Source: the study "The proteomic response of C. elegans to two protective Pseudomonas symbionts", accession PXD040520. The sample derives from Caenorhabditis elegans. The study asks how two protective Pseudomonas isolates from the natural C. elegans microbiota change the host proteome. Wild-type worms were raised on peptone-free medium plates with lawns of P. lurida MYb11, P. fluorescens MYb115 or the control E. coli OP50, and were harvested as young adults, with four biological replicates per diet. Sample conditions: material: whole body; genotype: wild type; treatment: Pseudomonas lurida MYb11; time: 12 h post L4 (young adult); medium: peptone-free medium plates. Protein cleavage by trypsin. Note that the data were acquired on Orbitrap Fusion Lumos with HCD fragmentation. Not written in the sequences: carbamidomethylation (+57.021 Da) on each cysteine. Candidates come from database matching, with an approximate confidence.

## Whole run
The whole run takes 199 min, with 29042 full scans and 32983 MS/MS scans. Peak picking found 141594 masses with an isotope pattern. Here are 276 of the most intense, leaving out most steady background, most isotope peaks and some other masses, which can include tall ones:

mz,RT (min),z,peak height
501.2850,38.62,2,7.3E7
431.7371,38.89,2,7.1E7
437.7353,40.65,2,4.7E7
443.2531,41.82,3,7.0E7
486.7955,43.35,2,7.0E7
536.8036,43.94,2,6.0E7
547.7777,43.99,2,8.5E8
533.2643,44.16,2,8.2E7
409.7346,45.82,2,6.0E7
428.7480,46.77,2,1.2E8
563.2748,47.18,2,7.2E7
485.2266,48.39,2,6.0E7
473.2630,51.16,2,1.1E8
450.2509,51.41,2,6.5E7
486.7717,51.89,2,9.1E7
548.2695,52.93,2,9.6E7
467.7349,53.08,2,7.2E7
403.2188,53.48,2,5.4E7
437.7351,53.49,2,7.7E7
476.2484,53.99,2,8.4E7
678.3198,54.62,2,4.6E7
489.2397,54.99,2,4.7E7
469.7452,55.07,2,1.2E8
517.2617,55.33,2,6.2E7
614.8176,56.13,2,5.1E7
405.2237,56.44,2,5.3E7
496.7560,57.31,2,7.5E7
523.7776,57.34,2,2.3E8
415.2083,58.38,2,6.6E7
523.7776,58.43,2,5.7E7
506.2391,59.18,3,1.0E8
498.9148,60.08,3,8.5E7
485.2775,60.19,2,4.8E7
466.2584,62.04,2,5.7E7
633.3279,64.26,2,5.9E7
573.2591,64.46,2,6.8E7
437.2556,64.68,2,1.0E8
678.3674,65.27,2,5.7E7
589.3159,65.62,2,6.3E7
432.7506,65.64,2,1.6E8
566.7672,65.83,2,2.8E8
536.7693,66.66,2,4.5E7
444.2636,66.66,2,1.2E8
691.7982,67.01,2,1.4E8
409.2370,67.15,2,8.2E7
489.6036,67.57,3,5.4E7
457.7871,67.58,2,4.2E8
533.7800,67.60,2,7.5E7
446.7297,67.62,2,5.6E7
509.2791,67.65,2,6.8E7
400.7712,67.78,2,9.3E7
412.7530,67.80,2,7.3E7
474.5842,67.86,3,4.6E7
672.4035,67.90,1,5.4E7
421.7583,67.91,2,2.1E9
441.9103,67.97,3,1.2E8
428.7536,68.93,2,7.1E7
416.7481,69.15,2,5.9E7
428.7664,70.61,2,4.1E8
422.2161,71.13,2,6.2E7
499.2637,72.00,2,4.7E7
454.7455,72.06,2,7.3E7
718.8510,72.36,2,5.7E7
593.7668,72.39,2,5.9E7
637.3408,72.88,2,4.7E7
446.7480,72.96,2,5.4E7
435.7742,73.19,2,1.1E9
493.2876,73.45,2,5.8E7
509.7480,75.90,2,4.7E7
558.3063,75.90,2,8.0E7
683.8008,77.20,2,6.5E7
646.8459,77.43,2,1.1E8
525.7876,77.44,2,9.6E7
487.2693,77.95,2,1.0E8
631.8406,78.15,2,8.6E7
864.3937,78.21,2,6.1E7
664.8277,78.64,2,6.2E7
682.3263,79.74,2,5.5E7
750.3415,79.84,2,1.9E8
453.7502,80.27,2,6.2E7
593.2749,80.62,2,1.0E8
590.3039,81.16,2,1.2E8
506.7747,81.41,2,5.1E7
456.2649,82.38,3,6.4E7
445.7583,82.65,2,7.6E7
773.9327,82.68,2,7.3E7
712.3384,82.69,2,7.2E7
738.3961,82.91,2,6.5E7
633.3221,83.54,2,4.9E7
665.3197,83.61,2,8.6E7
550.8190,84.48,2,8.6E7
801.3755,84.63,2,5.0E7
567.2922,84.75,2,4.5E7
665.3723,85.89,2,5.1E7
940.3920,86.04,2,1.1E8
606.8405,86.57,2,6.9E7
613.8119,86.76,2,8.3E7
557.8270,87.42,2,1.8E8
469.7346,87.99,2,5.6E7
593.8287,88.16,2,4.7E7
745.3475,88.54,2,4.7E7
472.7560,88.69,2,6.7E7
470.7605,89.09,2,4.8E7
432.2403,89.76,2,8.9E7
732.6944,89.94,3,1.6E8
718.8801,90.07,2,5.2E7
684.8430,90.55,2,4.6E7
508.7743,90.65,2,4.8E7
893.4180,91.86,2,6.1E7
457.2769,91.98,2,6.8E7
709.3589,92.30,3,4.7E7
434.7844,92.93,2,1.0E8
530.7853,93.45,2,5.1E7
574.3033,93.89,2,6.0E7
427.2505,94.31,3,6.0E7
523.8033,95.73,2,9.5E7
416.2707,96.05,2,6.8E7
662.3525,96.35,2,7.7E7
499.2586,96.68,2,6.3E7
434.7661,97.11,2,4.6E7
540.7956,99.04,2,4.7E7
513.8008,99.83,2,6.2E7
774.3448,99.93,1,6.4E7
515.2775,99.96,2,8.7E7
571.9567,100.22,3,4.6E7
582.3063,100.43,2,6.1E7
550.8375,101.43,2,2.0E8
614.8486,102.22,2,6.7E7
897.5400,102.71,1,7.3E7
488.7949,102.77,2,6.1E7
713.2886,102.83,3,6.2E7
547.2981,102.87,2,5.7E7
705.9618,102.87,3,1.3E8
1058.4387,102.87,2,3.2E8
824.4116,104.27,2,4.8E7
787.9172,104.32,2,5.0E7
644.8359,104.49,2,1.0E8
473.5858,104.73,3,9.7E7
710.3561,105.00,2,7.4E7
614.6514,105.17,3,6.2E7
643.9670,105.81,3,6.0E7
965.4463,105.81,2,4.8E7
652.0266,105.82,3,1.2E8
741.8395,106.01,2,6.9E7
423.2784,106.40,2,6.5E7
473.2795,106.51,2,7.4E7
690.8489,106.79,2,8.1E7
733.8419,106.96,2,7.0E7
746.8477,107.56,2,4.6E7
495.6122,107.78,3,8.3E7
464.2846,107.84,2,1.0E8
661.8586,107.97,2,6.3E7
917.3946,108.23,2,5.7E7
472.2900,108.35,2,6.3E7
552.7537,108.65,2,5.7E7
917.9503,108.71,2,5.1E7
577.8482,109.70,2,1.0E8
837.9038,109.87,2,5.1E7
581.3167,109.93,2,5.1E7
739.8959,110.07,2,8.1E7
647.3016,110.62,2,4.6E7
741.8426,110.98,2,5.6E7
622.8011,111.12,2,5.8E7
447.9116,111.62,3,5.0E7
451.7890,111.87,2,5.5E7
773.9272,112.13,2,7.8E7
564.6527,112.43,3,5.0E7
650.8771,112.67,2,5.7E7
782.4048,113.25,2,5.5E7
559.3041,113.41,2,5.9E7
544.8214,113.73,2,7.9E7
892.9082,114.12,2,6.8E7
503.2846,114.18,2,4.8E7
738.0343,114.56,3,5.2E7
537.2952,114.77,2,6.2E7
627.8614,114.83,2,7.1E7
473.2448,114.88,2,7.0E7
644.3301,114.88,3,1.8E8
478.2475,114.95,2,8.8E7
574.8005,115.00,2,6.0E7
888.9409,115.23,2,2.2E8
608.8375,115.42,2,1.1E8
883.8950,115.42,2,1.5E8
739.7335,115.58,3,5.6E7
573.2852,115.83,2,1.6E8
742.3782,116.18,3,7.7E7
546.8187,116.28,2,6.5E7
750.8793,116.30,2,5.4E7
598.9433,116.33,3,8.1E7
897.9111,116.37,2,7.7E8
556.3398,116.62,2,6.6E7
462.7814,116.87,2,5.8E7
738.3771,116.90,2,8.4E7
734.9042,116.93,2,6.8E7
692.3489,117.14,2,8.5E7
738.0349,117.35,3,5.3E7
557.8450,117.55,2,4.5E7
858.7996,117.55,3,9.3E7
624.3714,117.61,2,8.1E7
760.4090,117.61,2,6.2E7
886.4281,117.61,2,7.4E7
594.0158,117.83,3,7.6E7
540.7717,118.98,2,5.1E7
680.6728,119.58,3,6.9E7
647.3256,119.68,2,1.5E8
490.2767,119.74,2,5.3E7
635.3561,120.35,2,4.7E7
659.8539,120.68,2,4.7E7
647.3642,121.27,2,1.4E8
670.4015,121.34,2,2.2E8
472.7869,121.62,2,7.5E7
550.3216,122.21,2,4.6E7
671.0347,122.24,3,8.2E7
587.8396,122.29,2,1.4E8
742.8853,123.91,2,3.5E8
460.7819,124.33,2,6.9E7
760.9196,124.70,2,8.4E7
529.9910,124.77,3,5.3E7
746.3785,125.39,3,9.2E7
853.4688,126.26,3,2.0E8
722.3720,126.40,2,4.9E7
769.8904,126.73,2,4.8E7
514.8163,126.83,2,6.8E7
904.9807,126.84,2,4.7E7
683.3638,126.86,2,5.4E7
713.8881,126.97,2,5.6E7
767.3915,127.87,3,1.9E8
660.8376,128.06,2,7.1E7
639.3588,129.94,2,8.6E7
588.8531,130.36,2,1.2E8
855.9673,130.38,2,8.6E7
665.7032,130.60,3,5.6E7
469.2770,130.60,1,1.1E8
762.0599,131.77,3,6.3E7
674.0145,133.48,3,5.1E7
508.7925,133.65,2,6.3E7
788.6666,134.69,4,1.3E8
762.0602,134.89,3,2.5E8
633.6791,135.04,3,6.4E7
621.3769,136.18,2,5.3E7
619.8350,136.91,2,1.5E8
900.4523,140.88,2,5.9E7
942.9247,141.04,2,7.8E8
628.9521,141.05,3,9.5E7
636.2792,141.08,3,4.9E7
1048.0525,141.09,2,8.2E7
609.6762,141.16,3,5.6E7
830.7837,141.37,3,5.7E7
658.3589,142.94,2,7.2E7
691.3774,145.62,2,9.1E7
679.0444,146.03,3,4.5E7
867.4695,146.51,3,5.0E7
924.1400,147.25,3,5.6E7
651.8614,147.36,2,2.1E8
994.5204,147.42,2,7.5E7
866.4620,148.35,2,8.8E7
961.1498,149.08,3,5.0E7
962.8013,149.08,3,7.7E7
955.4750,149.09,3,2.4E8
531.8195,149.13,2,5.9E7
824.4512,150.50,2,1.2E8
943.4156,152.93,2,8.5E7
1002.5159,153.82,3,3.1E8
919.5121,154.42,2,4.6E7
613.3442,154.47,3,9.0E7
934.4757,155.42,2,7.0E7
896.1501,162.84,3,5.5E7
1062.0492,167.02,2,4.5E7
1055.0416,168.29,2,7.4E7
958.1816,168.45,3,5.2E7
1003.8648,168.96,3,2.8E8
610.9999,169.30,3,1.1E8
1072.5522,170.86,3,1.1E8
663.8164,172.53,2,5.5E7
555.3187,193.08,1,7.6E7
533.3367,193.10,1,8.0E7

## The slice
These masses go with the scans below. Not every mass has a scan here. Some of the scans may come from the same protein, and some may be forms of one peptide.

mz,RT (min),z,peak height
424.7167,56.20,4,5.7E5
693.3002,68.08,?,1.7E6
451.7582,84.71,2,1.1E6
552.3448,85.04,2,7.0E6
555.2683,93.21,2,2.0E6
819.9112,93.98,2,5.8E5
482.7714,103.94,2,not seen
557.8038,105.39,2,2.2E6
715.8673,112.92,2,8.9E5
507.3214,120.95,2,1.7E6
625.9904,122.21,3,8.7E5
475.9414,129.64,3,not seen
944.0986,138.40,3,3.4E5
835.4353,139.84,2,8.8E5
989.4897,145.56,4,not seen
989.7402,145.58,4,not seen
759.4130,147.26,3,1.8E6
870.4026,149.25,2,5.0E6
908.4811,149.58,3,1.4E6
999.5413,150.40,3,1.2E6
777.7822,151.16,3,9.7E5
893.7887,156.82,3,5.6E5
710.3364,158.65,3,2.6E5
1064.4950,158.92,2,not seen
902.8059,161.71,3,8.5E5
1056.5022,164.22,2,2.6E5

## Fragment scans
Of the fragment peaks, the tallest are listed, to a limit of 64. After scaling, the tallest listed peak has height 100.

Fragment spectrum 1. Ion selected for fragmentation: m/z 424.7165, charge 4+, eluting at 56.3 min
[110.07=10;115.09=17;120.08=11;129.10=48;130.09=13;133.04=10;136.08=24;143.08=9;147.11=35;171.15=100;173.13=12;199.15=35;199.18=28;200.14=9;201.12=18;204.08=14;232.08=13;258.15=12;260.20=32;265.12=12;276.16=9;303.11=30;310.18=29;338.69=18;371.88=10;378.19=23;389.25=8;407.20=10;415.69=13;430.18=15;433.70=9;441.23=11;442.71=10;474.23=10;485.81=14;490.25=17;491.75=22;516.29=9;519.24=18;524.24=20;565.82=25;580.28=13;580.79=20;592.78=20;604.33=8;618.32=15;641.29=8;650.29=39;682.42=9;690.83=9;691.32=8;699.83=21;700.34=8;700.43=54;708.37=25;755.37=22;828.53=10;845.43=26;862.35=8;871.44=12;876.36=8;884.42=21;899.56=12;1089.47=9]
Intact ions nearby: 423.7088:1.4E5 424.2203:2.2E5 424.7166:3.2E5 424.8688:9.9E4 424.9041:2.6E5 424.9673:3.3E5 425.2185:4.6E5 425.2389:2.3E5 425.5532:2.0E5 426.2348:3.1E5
Ranking:
1. VVVVDSDHHGNINYK (confidence 99%)
From: Glycine cleavage system P protein (gldc-1, Q21962)
Marked peaks: 147.11 [y1], 310.18 [y2], 708.37 [y6], 845.43 [y7], 491.75 [y8^2+], 592.78 [y10^2+], 650.29 [y11^2+], 699.83 [y12^2+], 199.15 [b2], 580.28 [b11^2+], 129.10 [y1-H2O], 130.09 [y1-NH3], 407.20 [y3-NH3], 641.29 [y11-H2O^2+], 690.83 [y12-H2O^2+], 691.32 [y12-NH3^2+], 171.15 [a2], 110.07 [Imm-H], 136.08 [Imm-Y]
Probably mixed in: AACAAKPTLEIK, charge 3, m/z 424.90; its peaks: 143.08 [b2], 260.20 [y2], 303.11 [b3], 389.25 [y3], 700.43 [y6], 899.56 [y8]

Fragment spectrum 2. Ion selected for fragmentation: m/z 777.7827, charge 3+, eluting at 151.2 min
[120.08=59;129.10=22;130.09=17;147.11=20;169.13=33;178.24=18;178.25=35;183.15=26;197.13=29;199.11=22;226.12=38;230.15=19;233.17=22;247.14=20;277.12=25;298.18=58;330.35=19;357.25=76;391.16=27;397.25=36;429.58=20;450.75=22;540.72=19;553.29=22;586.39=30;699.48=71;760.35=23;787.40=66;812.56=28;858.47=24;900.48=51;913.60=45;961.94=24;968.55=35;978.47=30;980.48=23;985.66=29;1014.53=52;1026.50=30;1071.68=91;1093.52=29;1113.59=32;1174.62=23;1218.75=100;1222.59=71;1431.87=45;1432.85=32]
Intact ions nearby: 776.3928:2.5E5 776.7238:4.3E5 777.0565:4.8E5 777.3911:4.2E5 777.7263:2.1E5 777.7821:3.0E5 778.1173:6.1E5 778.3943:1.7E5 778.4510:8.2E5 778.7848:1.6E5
Ranking:
1. TPVVFENINVFSATILTKPIK (confidence 95%)
From: Fatty acid synthase (fasn-1, P91871)
Marked peaks: 147.11 [y1], 357.25 [y3], 586.39 [y5], 699.48 [y6], 812.56 [y7], 913.60 [y8], 1071.68 [y10], 1218.75 [y11], 1431.87 [y13], 199.11 [b2], 298.18 [b3], 397.25 [b4], 787.40 [b7], 900.48 [b8], 1014.53 [b9], 1113.59 [b10], 129.10 [y1-H2O], 130.09 [y1-NH3], 169.13 [int(PV-CO)], 197.13 [int(PV)], 230.15 [int(TK)], 277.12 [int(FE)], 391.16 [int(FEN)], 120.08 [Imm-F]

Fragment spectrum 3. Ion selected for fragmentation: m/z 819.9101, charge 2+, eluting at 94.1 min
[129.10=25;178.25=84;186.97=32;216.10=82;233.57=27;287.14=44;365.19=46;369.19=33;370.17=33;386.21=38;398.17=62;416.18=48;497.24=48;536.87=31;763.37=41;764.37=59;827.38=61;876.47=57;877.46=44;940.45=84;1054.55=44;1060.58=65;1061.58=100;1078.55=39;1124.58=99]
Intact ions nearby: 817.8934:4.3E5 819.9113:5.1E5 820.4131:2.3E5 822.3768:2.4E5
Ranking:
1. EASQVAILNANYM(+15.99)AK (confidence 90%)
From: Glycine cleavage system P protein (gldc-1, Q21962)
Marked peaks: 365.19 [y3], 827.38 [y7], 940.45 [y8], 1124.58 [y10], 416.18 [b4], 129.10 [y1-H2O], 763.37 [y7-CH4SO], 1060.58 [y10-CH4SO], 398.17 [b4-H2O], 497.24 [b5-H2O], 287.14 [int(ASQ)]

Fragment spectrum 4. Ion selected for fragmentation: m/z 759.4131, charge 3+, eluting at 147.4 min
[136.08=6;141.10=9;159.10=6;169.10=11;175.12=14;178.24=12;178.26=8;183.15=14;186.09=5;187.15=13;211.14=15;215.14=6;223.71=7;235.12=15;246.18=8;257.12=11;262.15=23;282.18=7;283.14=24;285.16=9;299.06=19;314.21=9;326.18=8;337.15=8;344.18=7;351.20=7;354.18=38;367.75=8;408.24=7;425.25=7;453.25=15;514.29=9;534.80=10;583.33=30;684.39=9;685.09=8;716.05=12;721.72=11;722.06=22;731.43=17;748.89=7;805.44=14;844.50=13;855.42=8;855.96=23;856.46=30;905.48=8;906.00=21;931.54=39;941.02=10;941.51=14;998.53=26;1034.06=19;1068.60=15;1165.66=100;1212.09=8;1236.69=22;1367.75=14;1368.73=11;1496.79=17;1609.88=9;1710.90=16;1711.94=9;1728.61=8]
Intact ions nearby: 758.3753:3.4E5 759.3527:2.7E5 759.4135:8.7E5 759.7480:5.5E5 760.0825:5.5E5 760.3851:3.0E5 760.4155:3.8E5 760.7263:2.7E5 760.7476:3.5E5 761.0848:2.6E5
Ranking:
1. IPANAVTIEMAPHSLMQAILR (confidence 99%)
From: Fatty acid synthase (fasn-1, P91871)
Marked peaks: 175.12 [y1], 731.43 [y6], 844.50 [y7], 931.54 [y8], 1068.60 [y9], 534.80 [y9^2+], 1165.66 [y10], 583.33 [y10^2+], 1236.69 [y11], 1367.75 [y12], 1496.79 [y13], 748.89 [y13^2+], 1609.88 [y14], 805.44 [y14^2+], 1710.90 [y15], 855.96 [y15^2+], 905.48 [y16^2+], 941.02 [y17^2+], 721.72 [y20^3+], 211.14 [b2], 282.18 [b3], 183.15 [a2], 141.10 [int(PA-CO)], 169.10 [int(PA)], 186.09 [int(AN)], 187.15 [int(TI-CO)], 215.14 [int(TI)], 235.12 [int(PH)], 257.12 [int(ANA)], 283.14 [int(PAN)], 285.16 [int(NAV)], 314.21 [int(VTI)], 344.18 [int(TIE)], 354.18 [int(PANA)], 453.25 [int(PANAV)], 722.06 [y20^3+ isotope], 856.46 [y15^2+ isotope], 941.51 [y17^2+ isotope]

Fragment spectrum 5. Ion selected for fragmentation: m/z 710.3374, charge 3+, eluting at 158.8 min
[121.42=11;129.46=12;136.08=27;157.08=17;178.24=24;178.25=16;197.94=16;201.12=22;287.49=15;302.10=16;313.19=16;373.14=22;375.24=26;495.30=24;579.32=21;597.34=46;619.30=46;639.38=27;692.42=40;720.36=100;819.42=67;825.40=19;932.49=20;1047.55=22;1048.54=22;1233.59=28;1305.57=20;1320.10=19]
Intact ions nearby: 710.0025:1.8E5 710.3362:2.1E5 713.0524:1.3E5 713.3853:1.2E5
Ranking:
1. MFGDM(+15.99)LLAGEDLVTEDSLR via the M+1 peak (confidence 55%)
2. M(+15.99)FGDMLLAGEDLVTEDSLR via the M+1 peak (confidence 35%)
The site of the modification is ambiguous.
From: Fatty acid synthase (fasn-1, P91871)
Marked peaks (best match): 375.24 [y3], 619.30 [y5], 720.36 [y6], 819.42 [y7], 932.49 [y8], 1047.55 [y9], 1233.59 [y11], 201.12 [int(VT)], 302.10 [int(GED)], 373.14 [int(AGED)], 1048.54 [y9 isotope]

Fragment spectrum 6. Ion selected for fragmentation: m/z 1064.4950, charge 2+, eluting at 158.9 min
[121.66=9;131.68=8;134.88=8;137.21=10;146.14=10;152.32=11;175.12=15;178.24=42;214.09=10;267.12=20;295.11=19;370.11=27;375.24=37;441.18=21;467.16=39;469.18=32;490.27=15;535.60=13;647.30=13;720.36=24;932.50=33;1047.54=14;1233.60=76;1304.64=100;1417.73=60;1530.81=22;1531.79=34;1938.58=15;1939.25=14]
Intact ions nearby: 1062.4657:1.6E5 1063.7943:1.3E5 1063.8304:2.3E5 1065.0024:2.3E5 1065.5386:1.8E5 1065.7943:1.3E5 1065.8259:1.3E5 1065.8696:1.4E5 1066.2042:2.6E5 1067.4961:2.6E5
Ranking:
1. M(+15.99)FGDMLLAGEDLVTEDSLR (confidence 90%)
From: Fatty acid synthase (fasn-1, P91871)
Marked peaks: 175.12 [y1], 375.24 [y3], 490.27 [y4], 720.36 [y6], 932.50 [y8], 1047.54 [y9], 1233.60 [y11], 1304.64 [y12], 1417.73 [y13], 1530.81 [y14], 295.11 [b2], 467.16 [b4], 267.12 [a2]

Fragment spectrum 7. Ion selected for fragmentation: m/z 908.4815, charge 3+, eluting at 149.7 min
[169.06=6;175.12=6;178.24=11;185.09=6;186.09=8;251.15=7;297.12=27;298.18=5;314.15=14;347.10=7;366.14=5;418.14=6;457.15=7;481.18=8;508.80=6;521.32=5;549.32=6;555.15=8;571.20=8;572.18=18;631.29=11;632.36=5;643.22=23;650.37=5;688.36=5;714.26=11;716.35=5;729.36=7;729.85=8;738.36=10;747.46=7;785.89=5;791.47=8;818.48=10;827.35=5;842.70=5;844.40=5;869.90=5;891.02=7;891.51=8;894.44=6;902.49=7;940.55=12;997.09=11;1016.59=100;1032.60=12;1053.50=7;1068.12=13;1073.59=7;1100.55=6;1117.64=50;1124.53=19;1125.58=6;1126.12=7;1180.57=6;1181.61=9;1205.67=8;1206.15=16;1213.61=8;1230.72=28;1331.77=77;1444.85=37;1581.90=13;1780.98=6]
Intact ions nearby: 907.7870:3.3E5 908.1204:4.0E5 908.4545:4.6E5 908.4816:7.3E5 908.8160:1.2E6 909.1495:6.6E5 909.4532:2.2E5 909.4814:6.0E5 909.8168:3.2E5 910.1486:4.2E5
Ranking:
1. QGQCDAAIVAGAHLTLTPTAALQFLR (confidence 99%)
From: Fatty acid synthase (fasn-1, P91871)
Marked peaks: 175.12 [y1], 747.46 [y6], 818.48 [y7], 1016.59 [y9], 508.80 [y9^2+], 1117.64 [y10], 1230.72 [y11], 1331.77 [y12], 1444.85 [y13], 1581.90 [y14], 791.47 [y14^2+], 891.02 [y17^2+], 940.55 [y18^2+], 997.09 [y19^2+], 1032.60 [y20^2+], 1068.12 [y21^2+], 1205.67 [y23^2+], 186.09 [b2], 314.15 [b3], 169.06 [b2-NH3], 297.12 [b3-NH3], 457.15 [b4-NH3], 571.20 [b5-H2O], 572.18 [b5-NH3], 643.22 [b6-NH3], 714.26 [b7-NH3], 827.35 [b8-NH3], 1053.50 [b11-H2O], 1124.53 [b12-H2O], 631.29 [b13-H2O^2+], 738.36 [b15-H2O^2+], 894.44 [b18-NH3^2+], 902.49 [precursor-H2O^3+], 251.15 [int(HL)], 347.10 [int(CDA)], 418.14 [int(CDAA)]

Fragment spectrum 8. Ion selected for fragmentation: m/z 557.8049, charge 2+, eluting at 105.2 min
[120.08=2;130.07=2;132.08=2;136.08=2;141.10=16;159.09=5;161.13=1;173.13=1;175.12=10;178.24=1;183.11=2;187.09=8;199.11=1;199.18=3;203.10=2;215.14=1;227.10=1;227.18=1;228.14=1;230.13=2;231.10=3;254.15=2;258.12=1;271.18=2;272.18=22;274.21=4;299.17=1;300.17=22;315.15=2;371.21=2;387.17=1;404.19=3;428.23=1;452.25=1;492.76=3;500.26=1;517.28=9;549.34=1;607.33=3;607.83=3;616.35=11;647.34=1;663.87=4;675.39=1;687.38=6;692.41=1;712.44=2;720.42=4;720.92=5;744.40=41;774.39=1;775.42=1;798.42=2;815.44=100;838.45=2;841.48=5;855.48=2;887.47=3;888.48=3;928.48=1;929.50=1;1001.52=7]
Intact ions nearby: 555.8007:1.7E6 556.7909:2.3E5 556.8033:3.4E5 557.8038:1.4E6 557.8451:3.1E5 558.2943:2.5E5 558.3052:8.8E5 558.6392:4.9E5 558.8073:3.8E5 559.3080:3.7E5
Ranking:
1. LWAGAVLNDR (confidence 99%)
From: Fatty acid synthase (fasn-1, P91871)
Marked peaks: 175.12 [y1], 404.19 [y3], 517.28 [y4], 616.35 [y5], 687.38 [y6], 744.40 [y7], 815.44 [y8], 1001.52 [y9], 300.17 [b2], 371.21 [b3], 428.23 [b4], 387.17 [y3-NH3], 798.42 [y8-NH3], 492.76 [y9-NH3^2+], 272.18 [a2], 228.14 [int(LN)], 230.13 [int(WA-CO)], 258.12 [int(WA)], 315.15 [int(WAG)], 159.09 [Imm-W]

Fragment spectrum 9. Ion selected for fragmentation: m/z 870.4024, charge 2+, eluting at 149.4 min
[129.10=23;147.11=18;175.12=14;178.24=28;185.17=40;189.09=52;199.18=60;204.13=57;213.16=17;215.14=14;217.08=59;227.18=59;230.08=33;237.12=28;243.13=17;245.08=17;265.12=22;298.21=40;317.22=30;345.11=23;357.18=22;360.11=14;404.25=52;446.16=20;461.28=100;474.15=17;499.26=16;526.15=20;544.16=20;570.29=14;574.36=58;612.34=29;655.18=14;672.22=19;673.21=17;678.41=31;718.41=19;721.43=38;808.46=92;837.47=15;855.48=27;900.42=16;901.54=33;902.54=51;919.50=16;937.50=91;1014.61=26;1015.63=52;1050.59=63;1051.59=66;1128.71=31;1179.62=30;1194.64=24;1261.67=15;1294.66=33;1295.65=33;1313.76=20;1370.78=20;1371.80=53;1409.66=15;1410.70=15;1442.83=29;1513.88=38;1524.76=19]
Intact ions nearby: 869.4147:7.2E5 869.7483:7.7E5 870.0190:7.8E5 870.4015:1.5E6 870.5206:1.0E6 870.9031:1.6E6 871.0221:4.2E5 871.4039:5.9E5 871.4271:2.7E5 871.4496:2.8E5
Ranking:
1. SENDDELESFLGSLGK (confidence 99%)
From: Fatty acid synthase (fasn-1, P91871)
Marked peaks: 147.11 [y1], 204.13 [y2], 317.22 [y3], 404.25 [y4], 461.28 [y5], 574.36 [y6], 721.43 [y7], 808.46 [y8], 937.50 [y9], 1050.59 [y10], 1294.66 [y12], 217.08 [b2], 129.10 [y1-H2O], 544.16 [b5-NH3], 672.22 [b6-H2O], 189.09 [a2], 215.14 [int(EL-CO)], 230.08 [int(ND)], 243.13 [int(EL)], 245.08 [int(DE)], 345.11 [int(NDD)], 360.11 [int(DDE)], 1051.59 [y10 isotope], 1295.65 [y12 isotope]

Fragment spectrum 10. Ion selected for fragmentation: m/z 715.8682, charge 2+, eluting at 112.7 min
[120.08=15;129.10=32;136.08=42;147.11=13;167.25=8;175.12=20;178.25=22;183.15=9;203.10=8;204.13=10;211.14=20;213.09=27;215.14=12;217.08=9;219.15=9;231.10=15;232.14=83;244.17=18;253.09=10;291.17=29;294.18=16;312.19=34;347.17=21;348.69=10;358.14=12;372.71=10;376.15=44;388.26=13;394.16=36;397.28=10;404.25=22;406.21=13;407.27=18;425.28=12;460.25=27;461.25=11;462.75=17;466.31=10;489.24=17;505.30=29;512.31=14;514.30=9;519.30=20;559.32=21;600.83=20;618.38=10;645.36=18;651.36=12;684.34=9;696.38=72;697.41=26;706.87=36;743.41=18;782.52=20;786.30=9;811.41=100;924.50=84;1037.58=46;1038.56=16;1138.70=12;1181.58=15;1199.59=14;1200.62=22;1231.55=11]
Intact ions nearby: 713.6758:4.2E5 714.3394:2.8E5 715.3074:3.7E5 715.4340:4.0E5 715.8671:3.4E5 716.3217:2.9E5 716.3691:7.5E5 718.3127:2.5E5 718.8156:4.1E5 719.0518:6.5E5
Ranking:
1. ETYLLDHVIDGR (confidence 99%)
From: Fatty acid synthase (fasn-1, P91871)
Marked peaks: 175.12 [y1], 232.14 [y2], 347.17 [y3], 460.25 [y4], 559.32 [y5], 696.38 [y6], 348.69 [y6^2+], 811.41 [y7], 406.21 [y7^2+], 924.50 [y8], 462.75 [y8^2+], 1037.58 [y9], 519.30 [y9^2+], 600.83 [y10^2+], 651.36 [y11^2+], 231.10 [b2], 394.16 [b3], 1199.59 [b10], 213.09 [b2-H2O], 376.15 [b3-H2O], 489.24 [b4-H2O], 1181.58 [b10-H2O], 203.10 [a2], 706.87 [precursor-H2O^2+], 253.09 [int(DH)], 136.08 [Imm-Y]

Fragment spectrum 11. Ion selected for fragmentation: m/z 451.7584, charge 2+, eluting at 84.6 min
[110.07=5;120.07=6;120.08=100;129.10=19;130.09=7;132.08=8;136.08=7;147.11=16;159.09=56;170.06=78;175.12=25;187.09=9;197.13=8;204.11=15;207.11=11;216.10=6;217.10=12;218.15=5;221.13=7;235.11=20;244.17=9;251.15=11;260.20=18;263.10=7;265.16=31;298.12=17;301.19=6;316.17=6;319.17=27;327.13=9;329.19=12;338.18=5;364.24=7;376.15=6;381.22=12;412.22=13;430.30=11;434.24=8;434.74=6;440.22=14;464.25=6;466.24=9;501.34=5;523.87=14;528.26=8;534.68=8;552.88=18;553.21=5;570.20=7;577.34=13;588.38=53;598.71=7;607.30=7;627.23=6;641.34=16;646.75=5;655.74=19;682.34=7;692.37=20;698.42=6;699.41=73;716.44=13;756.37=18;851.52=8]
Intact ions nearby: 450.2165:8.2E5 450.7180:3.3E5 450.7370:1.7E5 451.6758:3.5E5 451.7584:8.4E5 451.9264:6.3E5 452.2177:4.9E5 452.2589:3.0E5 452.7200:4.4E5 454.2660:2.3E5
Ranking:
1. WQSAGLLK (confidence 99%)
From: Fatty acid synthase (fasn-1, P91871)
Marked peaks: 147.11 [y1], 260.20 [y2], 430.30 [y4], 501.34 [y5], 588.38 [y6], 716.44 [y7], 129.10 [y1-H2O], 130.09 [y1-NH3], 698.42 [y7-H2O], 699.41 [y7-NH3], 298.12 [b2-NH3], 216.10 [int(SAG)], 329.19 [int(SAGL)], 159.09 [Imm-W]

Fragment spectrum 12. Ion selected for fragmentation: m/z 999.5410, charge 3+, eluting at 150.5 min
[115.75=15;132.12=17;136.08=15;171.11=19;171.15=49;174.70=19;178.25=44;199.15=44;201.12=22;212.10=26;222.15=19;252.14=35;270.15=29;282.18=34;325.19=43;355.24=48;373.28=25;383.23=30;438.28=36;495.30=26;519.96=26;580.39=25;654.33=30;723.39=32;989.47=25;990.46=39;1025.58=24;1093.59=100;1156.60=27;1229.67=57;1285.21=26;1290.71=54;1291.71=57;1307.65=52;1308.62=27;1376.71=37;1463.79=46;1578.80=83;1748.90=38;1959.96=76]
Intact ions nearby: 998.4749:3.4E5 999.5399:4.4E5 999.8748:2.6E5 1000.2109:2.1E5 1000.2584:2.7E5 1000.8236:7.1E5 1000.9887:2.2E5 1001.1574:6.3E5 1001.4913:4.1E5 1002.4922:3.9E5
Ranking:
1. VVTEPTALPGGLIGIN(+0.98)SFGFGGSNTHVILK (confidence 90%)
From: Fatty acid synthase (fasn-1, P91871)
Marked peaks: 373.28 [y3], 1025.58 [y10], 1229.67 [y12], 1463.79 [y14], 1578.80 [y15], 1748.90 [y17], 1093.59 [y22^2+], 199.15 [b2], 723.39 [y14-H2O^2+], 282.18 [b3-H2O], 171.15 [a2], 212.10 [int(PGG)], 252.14 [int(PTA-H2O)], 270.15 [int(PTA)], 325.19 [int(LPGG)], 383.23 [int(PTAL)], 438.28 [int(PGGLI)], 495.30 [int(PGGLIG)]

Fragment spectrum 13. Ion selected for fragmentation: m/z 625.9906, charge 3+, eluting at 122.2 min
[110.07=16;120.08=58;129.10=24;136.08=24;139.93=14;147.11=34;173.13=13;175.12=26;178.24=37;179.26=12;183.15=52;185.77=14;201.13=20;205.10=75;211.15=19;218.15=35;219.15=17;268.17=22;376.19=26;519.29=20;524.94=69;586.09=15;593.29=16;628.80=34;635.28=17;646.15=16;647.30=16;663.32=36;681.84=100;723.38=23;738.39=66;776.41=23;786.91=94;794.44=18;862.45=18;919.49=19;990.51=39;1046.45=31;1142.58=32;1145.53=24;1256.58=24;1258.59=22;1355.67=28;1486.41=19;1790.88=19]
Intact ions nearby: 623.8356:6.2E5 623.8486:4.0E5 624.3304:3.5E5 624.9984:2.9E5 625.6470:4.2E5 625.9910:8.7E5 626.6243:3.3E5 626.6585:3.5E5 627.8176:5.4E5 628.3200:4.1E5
Ranking:
1. FGVPLGYGGPHAGFMAVAK (confidence 99%)
From: Glycine cleavage system P protein (gldc-1, Q21962)
Marked peaks: 147.11 [y1], 218.15 [y2], 519.29 [y5], 723.38 [y7], 1142.58 [y12], 681.84 [y14^2+], 738.39 [y15^2+], 786.91 [y16^2+], 524.94 [y16^3+], 205.10 [b2], 129.10 [y1-H2O], 201.13 [y2-NH3], 183.15 [int(PL-CO)], 211.15 [int(PL)], 268.17 [int(PLG)], 110.07 [Imm-H], 120.08 [Imm-F], 136.08 [Imm-Y]

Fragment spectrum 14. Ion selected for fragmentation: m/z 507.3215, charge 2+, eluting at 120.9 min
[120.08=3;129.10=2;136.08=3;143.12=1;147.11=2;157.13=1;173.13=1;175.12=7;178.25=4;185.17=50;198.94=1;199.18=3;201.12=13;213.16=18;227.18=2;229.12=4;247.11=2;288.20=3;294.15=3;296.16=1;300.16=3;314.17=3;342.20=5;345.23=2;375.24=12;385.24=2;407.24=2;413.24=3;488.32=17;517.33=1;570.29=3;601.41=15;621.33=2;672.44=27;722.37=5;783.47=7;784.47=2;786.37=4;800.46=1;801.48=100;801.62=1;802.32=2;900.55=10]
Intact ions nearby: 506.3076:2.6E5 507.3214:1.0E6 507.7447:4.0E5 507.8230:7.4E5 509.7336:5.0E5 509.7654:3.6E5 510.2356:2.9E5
Ranking:
1. LVEALLSIR (confidence 99%)
From: Glycine cleavage system P protein (gldc-1, Q21962)
Marked peaks: 175.12 [y1], 288.20 [y2], 375.24 [y3], 488.32 [y4], 601.41 [y5], 672.44 [y6], 801.48 [y7], 900.55 [y8], 213.16 [b2], 342.20 [b3], 413.24 [b4], 783.47 [y7-H2O], 784.47 [y7-NH3], 185.17 [a2], 385.24 [a4], 173.13 [int(LS-CO)], 199.18 [int(LL-CO)], 201.12 [int(LS)], 227.18 [int(LL)], 229.12 [int(VE)], 296.16 [int(EAL-H2O)], 300.16 [int(VEA)], 314.17 [int(EAL)]

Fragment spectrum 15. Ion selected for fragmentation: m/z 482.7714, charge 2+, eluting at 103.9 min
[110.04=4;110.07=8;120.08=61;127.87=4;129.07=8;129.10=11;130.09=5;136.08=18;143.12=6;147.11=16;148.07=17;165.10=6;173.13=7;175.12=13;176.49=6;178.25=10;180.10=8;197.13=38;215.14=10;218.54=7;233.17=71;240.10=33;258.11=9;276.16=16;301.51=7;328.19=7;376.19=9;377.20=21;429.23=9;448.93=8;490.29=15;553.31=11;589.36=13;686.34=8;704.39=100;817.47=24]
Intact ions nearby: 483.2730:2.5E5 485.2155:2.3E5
Ranking:
1. FLDVITEK (confidence 99%)
From: RNA cytidine acetyltransferase (nath-10, O01757)
Marked peaks: 147.11 [y1], 276.16 [y2], 377.20 [y3], 490.29 [y4], 589.36 [y5], 704.39 [y6], 817.47 [y7], 376.19 [b3], 129.10 [y1-H2O], 130.09 [y1-NH3], 233.17 [a2], 197.13 [int(IT-H2O)], 215.14 [int(IT)], 328.19 [int(LDV)], 429.23 [int(DVIT)], 120.08 [Imm-F]

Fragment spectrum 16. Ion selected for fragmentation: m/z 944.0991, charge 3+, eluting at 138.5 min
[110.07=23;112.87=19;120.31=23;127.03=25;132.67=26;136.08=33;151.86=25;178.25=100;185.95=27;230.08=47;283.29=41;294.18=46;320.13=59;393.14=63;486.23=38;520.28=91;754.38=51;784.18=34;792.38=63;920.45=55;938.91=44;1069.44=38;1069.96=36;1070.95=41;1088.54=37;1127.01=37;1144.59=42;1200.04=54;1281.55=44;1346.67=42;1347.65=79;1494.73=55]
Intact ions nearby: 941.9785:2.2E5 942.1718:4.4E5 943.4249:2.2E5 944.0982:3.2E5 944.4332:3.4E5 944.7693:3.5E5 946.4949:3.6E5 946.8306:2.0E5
Ranking:
1. GFDALDYQEHTDYELIQSANPEFK (confidence 60%)
From: RNA cytidine acetyltransferase (nath-10, O01757), if the peptide is right
Marked peaks: 294.18 [y2], 520.28 [y4], 792.38 [y7], 920.45 [y8], 320.13 [b3], 486.23 [b5-H2O], 110.07 [Imm-H], 136.08 [Imm-Y]

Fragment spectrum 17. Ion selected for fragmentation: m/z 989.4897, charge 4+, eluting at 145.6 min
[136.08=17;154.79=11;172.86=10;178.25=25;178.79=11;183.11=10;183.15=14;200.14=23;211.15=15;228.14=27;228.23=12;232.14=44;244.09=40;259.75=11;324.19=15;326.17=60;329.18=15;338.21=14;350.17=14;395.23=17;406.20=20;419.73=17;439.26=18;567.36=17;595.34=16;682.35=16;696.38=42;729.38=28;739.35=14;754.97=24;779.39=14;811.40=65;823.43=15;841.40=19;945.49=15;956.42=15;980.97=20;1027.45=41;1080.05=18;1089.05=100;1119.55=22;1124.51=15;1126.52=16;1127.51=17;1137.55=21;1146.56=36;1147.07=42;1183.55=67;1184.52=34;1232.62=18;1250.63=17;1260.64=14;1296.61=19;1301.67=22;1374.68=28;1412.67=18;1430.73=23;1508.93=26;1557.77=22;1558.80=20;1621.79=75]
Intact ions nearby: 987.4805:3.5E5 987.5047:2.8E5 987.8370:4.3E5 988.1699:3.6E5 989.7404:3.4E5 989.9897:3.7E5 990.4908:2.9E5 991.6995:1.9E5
Compared with scan 10, the neutral mass is about 2524.21 Da heavier. The peaks in common include that scan's y2, y6, y7 and y7^2+.
Ranking:
1. QVLAGGSGSVASSATYNIDPFATDSKETYLLDHVIDGR (confidence 90%)
From: Fatty acid synthase (fasn-1, P91871)
Marked peaks: 232.14 [y2], 696.38 [y6], 811.40 [y7], 406.20 [y7^2+], 1301.67 [y11], 1430.73 [y12], 1558.80 [y13], 823.43 [y14^2+], 1089.05 [y19^2+], 1146.56 [y20^2+], 228.14 [b2], 1080.05 [y19-H2O^2+], 1137.55 [y20-H2O^2+], 324.19 [b3-NH3], 395.23 [b4-NH3], 1621.79 [b32-NH3^2+], 200.14 [a2], 326.17 [int(IDP)], 136.08 [Imm-Y]

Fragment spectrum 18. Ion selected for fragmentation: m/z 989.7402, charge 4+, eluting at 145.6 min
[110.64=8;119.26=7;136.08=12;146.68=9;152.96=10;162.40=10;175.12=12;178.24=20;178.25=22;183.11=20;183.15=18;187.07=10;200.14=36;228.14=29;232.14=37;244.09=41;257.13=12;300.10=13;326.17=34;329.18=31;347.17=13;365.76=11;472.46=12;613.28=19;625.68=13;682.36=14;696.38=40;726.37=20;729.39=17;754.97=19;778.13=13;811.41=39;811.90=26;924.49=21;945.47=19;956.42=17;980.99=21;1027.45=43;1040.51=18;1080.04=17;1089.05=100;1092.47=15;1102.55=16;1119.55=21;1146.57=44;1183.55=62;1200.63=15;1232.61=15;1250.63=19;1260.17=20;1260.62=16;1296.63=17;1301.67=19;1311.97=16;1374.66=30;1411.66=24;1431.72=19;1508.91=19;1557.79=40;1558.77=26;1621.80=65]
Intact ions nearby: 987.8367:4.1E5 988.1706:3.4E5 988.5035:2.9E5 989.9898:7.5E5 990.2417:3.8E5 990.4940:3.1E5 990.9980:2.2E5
Ranking:
1. QVLAGGSGSVASSATYNIDPFATDSKETYLLDHVIDGR via the M+1 peak (confidence 85%)
From: Fatty acid synthase (fasn-1, P91871)
Marked peaks: 175.12 [y1], 232.14 [y2], 347.17 [y3], 696.38 [y6], 811.41 [y7], 924.49 [y8], 1200.63 [y10], 1301.67 [y11], 1040.51 [y18^2+], 1089.05 [y19^2+], 726.37 [y19^3+], 1146.57 [y20^2+], 228.14 [b2], 1080.04 [y19-H2O^2+], 1621.80 [b32-NH3^2+], 200.14 [a2], 326.17 [int(IDP)], 136.08 [Imm-Y]

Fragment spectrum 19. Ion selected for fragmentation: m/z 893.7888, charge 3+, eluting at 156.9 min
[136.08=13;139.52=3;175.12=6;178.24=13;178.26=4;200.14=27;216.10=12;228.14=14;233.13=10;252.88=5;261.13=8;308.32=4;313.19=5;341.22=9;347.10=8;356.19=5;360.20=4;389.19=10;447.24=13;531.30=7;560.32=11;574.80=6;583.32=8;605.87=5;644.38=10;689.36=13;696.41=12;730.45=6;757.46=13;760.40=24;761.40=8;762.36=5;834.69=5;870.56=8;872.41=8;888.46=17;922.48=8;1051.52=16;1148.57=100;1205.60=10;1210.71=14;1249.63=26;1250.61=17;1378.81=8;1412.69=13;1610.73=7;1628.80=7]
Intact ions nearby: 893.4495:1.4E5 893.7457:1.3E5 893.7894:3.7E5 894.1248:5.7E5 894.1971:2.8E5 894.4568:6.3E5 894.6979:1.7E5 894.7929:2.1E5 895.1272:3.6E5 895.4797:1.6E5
Ranking:
1. NILQNIGWISQYTPYQAEISQGR (confidence 99%)
From: Glycine cleavage system P protein (gldc-1, Q21962)
Marked peaks: 175.12 [y1], 360.20 [y3], 447.24 [y4], 560.32 [y5], 689.36 [y6], 760.40 [y7], 888.46 [y8], 1051.52 [y9], 1148.57 [y10], 574.80 [y10^2+], 1249.63 [y11], 1412.69 [y12], 228.14 [b2], 341.22 [b3], 583.32 [b5], 696.41 [b6], 922.48 [b8-NH3], 200.14 [a2], 216.10 [int(SQ)], 233.13 [int(PY-CO)], 261.13 [int(PY)], 389.19 [int(PYQ)], 136.08 [Imm-Y]

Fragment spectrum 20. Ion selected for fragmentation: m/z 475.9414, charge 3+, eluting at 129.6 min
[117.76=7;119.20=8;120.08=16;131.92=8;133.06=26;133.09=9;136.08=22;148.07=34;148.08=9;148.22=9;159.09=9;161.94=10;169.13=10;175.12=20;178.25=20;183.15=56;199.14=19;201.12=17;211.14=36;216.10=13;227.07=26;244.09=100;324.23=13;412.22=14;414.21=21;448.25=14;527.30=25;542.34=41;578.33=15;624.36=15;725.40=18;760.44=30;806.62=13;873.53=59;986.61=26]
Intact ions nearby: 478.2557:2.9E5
Ranking:
1. DQVPILYHILSK (confidence 90%)
From: RNA cytidine acetyltransferase (nath-10, O01757)
Marked peaks: 760.44 [y6], 873.53 [y7], 986.61 [y8], 542.34 [y9^2+], 244.09 [b2], 227.07 [b2-NH3], 216.10 [a2], 183.15 [int(PI-CO)], 201.12 [int(LS)], 211.14 [int(PI)], 324.23 [int(PIL)], 414.21 [int(LYH)], 527.30 [int(ILYH)], 624.36 [int(PILYH)], 136.08 [Imm-Y]

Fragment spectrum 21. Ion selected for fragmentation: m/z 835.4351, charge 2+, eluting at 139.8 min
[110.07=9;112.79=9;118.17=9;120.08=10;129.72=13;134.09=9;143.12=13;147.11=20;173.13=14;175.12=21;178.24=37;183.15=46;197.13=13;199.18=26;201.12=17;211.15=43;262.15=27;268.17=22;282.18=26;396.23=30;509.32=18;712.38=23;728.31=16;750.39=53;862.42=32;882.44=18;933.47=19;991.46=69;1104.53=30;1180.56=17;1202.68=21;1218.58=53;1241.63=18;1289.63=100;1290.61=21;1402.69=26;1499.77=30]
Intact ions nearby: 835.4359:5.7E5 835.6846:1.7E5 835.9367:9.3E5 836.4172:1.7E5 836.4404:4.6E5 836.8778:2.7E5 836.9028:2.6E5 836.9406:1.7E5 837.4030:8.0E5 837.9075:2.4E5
Ranking:
1. AVPLANLEDELESAAK (confidence 99%)
From: RNA cytidine acetyltransferase (nath-10, O01757)
Marked peaks: 147.11 [y1], 862.42 [y8], 991.46 [y9], 1104.53 [y10], 1218.58 [y11], 1289.63 [y12], 1402.69 [y13], 1499.77 [y14], 750.39 [y14^2+], 268.17 [b3], 201.12 [y2-NH3], 143.12 [a2], 183.15 [int(PL-CO)], 197.13 [int(VP)], 211.15 [int(PL)], 282.18 [int(PLA)], 396.23 [int(PLAN)]

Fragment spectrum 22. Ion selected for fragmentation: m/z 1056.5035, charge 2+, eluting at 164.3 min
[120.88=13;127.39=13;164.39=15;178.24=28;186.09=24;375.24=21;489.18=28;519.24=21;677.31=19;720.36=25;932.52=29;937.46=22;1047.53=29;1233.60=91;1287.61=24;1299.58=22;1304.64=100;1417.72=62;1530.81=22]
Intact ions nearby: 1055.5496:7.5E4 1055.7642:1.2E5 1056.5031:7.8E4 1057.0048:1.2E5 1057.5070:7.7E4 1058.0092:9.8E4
Relative to scan 6, the neutral mass is about 15.98 Da lighter. The peaks in common include scan 6's y3, y6, y8, y9, y11, y12, y13 and y14.
Ranking:
1. MFGDMLLAGEDLVTEDSLR (confidence 90%)
From: Fatty acid synthase (fasn-1, P91871)
Marked peaks: 375.24 [y3], 720.36 [y6], 932.52 [y8], 1047.53 [y9], 1233.60 [y11], 1304.64 [y12], 1417.72 [y13], 1530.81 [y14], 1287.61 [y12-NH3]

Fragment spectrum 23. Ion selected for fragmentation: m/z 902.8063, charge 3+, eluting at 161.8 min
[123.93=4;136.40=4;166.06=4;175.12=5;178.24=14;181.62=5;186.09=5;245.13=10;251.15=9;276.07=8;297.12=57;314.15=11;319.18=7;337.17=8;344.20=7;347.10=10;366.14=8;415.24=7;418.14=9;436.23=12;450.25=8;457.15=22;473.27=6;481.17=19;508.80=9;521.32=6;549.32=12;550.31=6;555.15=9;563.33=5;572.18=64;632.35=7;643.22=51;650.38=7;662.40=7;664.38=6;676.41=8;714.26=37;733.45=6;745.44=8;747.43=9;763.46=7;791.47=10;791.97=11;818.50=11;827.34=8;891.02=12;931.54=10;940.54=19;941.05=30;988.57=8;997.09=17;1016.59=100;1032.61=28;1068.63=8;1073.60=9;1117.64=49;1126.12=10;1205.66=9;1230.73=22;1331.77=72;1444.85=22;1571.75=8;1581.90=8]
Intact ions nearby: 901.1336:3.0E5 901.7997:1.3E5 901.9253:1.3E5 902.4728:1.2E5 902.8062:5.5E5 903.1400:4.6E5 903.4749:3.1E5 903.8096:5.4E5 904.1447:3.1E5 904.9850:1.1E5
Against scan 7, this peptide measures about 17.03 Da lighter. The peaks in common include scan 7's y13, y14, y14^2+, y17^2+, y18^2+, y19^2+, y20^2+ and y23^2+. Shifted by that mass: scan 7's b3 to 297.12.
Ranking:
1. (-17.03)-QGQCDAAIVAGAHLTLTPTAALQFLR (confidence 99%)
From: Fatty acid synthase (fasn-1, P91871)
Marked peaks: 175.12 [y1], 563.33 [y4], 676.41 [y5], 818.50 [y7], 1016.59 [y9], 508.80 [y9^2+], 1117.64 [y10], 1230.73 [y11], 1331.77 [y12], 1444.85 [y13], 1581.90 [y14], 791.47 [y14^2+], 891.02 [y17^2+], 940.54 [y18^2+], 997.09 [y19^2+], 1032.61 [y20^2+], 1205.66 [y23^2+], 297.12 [b3], 457.15 [b4], 572.18 [b5], 643.22 [b6], 714.26 [b7], 827.34 [b8], 931.54 [y18-H2O^2+], 988.57 [y19-NH3^2+], 555.15 [b5-NH3], 1571.75 [b16-H2O], 186.09 [int(GQ)], 251.15 [int(HL)], 276.07 [int(CD)], 337.17 [int(AGAH)], 347.10 [int(CDA)], 418.14 [int(CDAA)], 791.97 [y14^2+ isotope], 941.05 [y18^2+ isotope]

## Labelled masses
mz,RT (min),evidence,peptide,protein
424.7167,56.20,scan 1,VVVVDSDHHGNINYK,gldc-1
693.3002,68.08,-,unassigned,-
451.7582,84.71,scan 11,WQSAGLLK,fasn-1
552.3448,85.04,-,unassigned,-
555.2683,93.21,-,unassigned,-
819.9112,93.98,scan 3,EASQVAILNANYM(+15.99)AK,gldc-1
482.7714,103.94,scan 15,FLDVITEK,nath-10
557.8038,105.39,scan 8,LWAGAVLNDR,fasn-1
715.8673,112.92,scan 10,ETYLLDHVIDGR,fasn-1
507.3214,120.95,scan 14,LVEALLSIR,gldc-1
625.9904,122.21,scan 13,FGVPLGYGGPHAGFMAVAK,gldc-1
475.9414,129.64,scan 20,DQVPILYHILSK,nath-10
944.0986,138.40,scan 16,GFDALDYQEHTDYELIQSANPEFK (uncertain),"nath-10, if the peptide is right"
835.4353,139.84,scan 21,AVPLANLEDELESAAK,nath-10
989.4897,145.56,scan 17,QVLAGGSGSVASSATYNIDPFATDSKETYLLDHVIDGR,fasn-1
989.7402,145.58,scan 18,QVLAGGSGSVASSATYNIDPFATDSKETYLLDHVIDGR via the M+1 peak,fasn-1
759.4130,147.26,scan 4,IPANAVTIEMAPHSLMQAILR,fasn-1
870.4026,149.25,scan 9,SENDDELESFLGSLGK,fasn-1
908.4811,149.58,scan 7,QGQCDAAIVAGAHLTLTPTAALQFLR,fasn-1
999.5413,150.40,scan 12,VVTEPTALPGGLIGIN(+0.98)SFGFGGSNTHVILK,fasn-1
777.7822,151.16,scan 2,TPVVFENINVFSATILTKPIK,fasn-1
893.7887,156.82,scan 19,NILQNIGWISQYTPYQAEISQGR,gldc-1
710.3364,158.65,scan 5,MFGDM(+15.99)LLAGEDLVTEDSLR via the M+1 peak (site uncertain),fasn-1
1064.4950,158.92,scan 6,M(+15.99)FGDMLLAGEDLVTEDSLR,fasn-1
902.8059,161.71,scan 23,(-17.03)-QGQCDAAIVAGAHLTLTPTAALQFLR,fasn-1
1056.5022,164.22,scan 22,MFGDMLLAGEDLVTEDSLR,fasn-1

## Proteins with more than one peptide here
- Scans 1, 3, 13, 14 and 19: 5 peptides of Glycine cleavage system P protein (gldc-1, Q21962). These scans cover residues 117-139, 287-305, 642-656, 801-815 and 891-899 of its 979 residues.
- Scans 2, 4, 5, 6, 7, 8, 9, 10, 11, 12, 17, 18, 22 and 23: 10 peptides of Fatty acid synthase (fasn-1, P91871). These scans cover residues 57-75, 213-238, 412-441, 792-812, 830-845, 894-931, 958-978, 1202-1209 and 1284-1293 of its 2613 residues.
- Scans 15, 20 and 21: 3 peptides of RNA cytidine acetyltransferase (nath-10, O01757). These scans cover residues 34-45, 265-272 and 943-958 of its 1043 residues. Scan 16 may belong here too.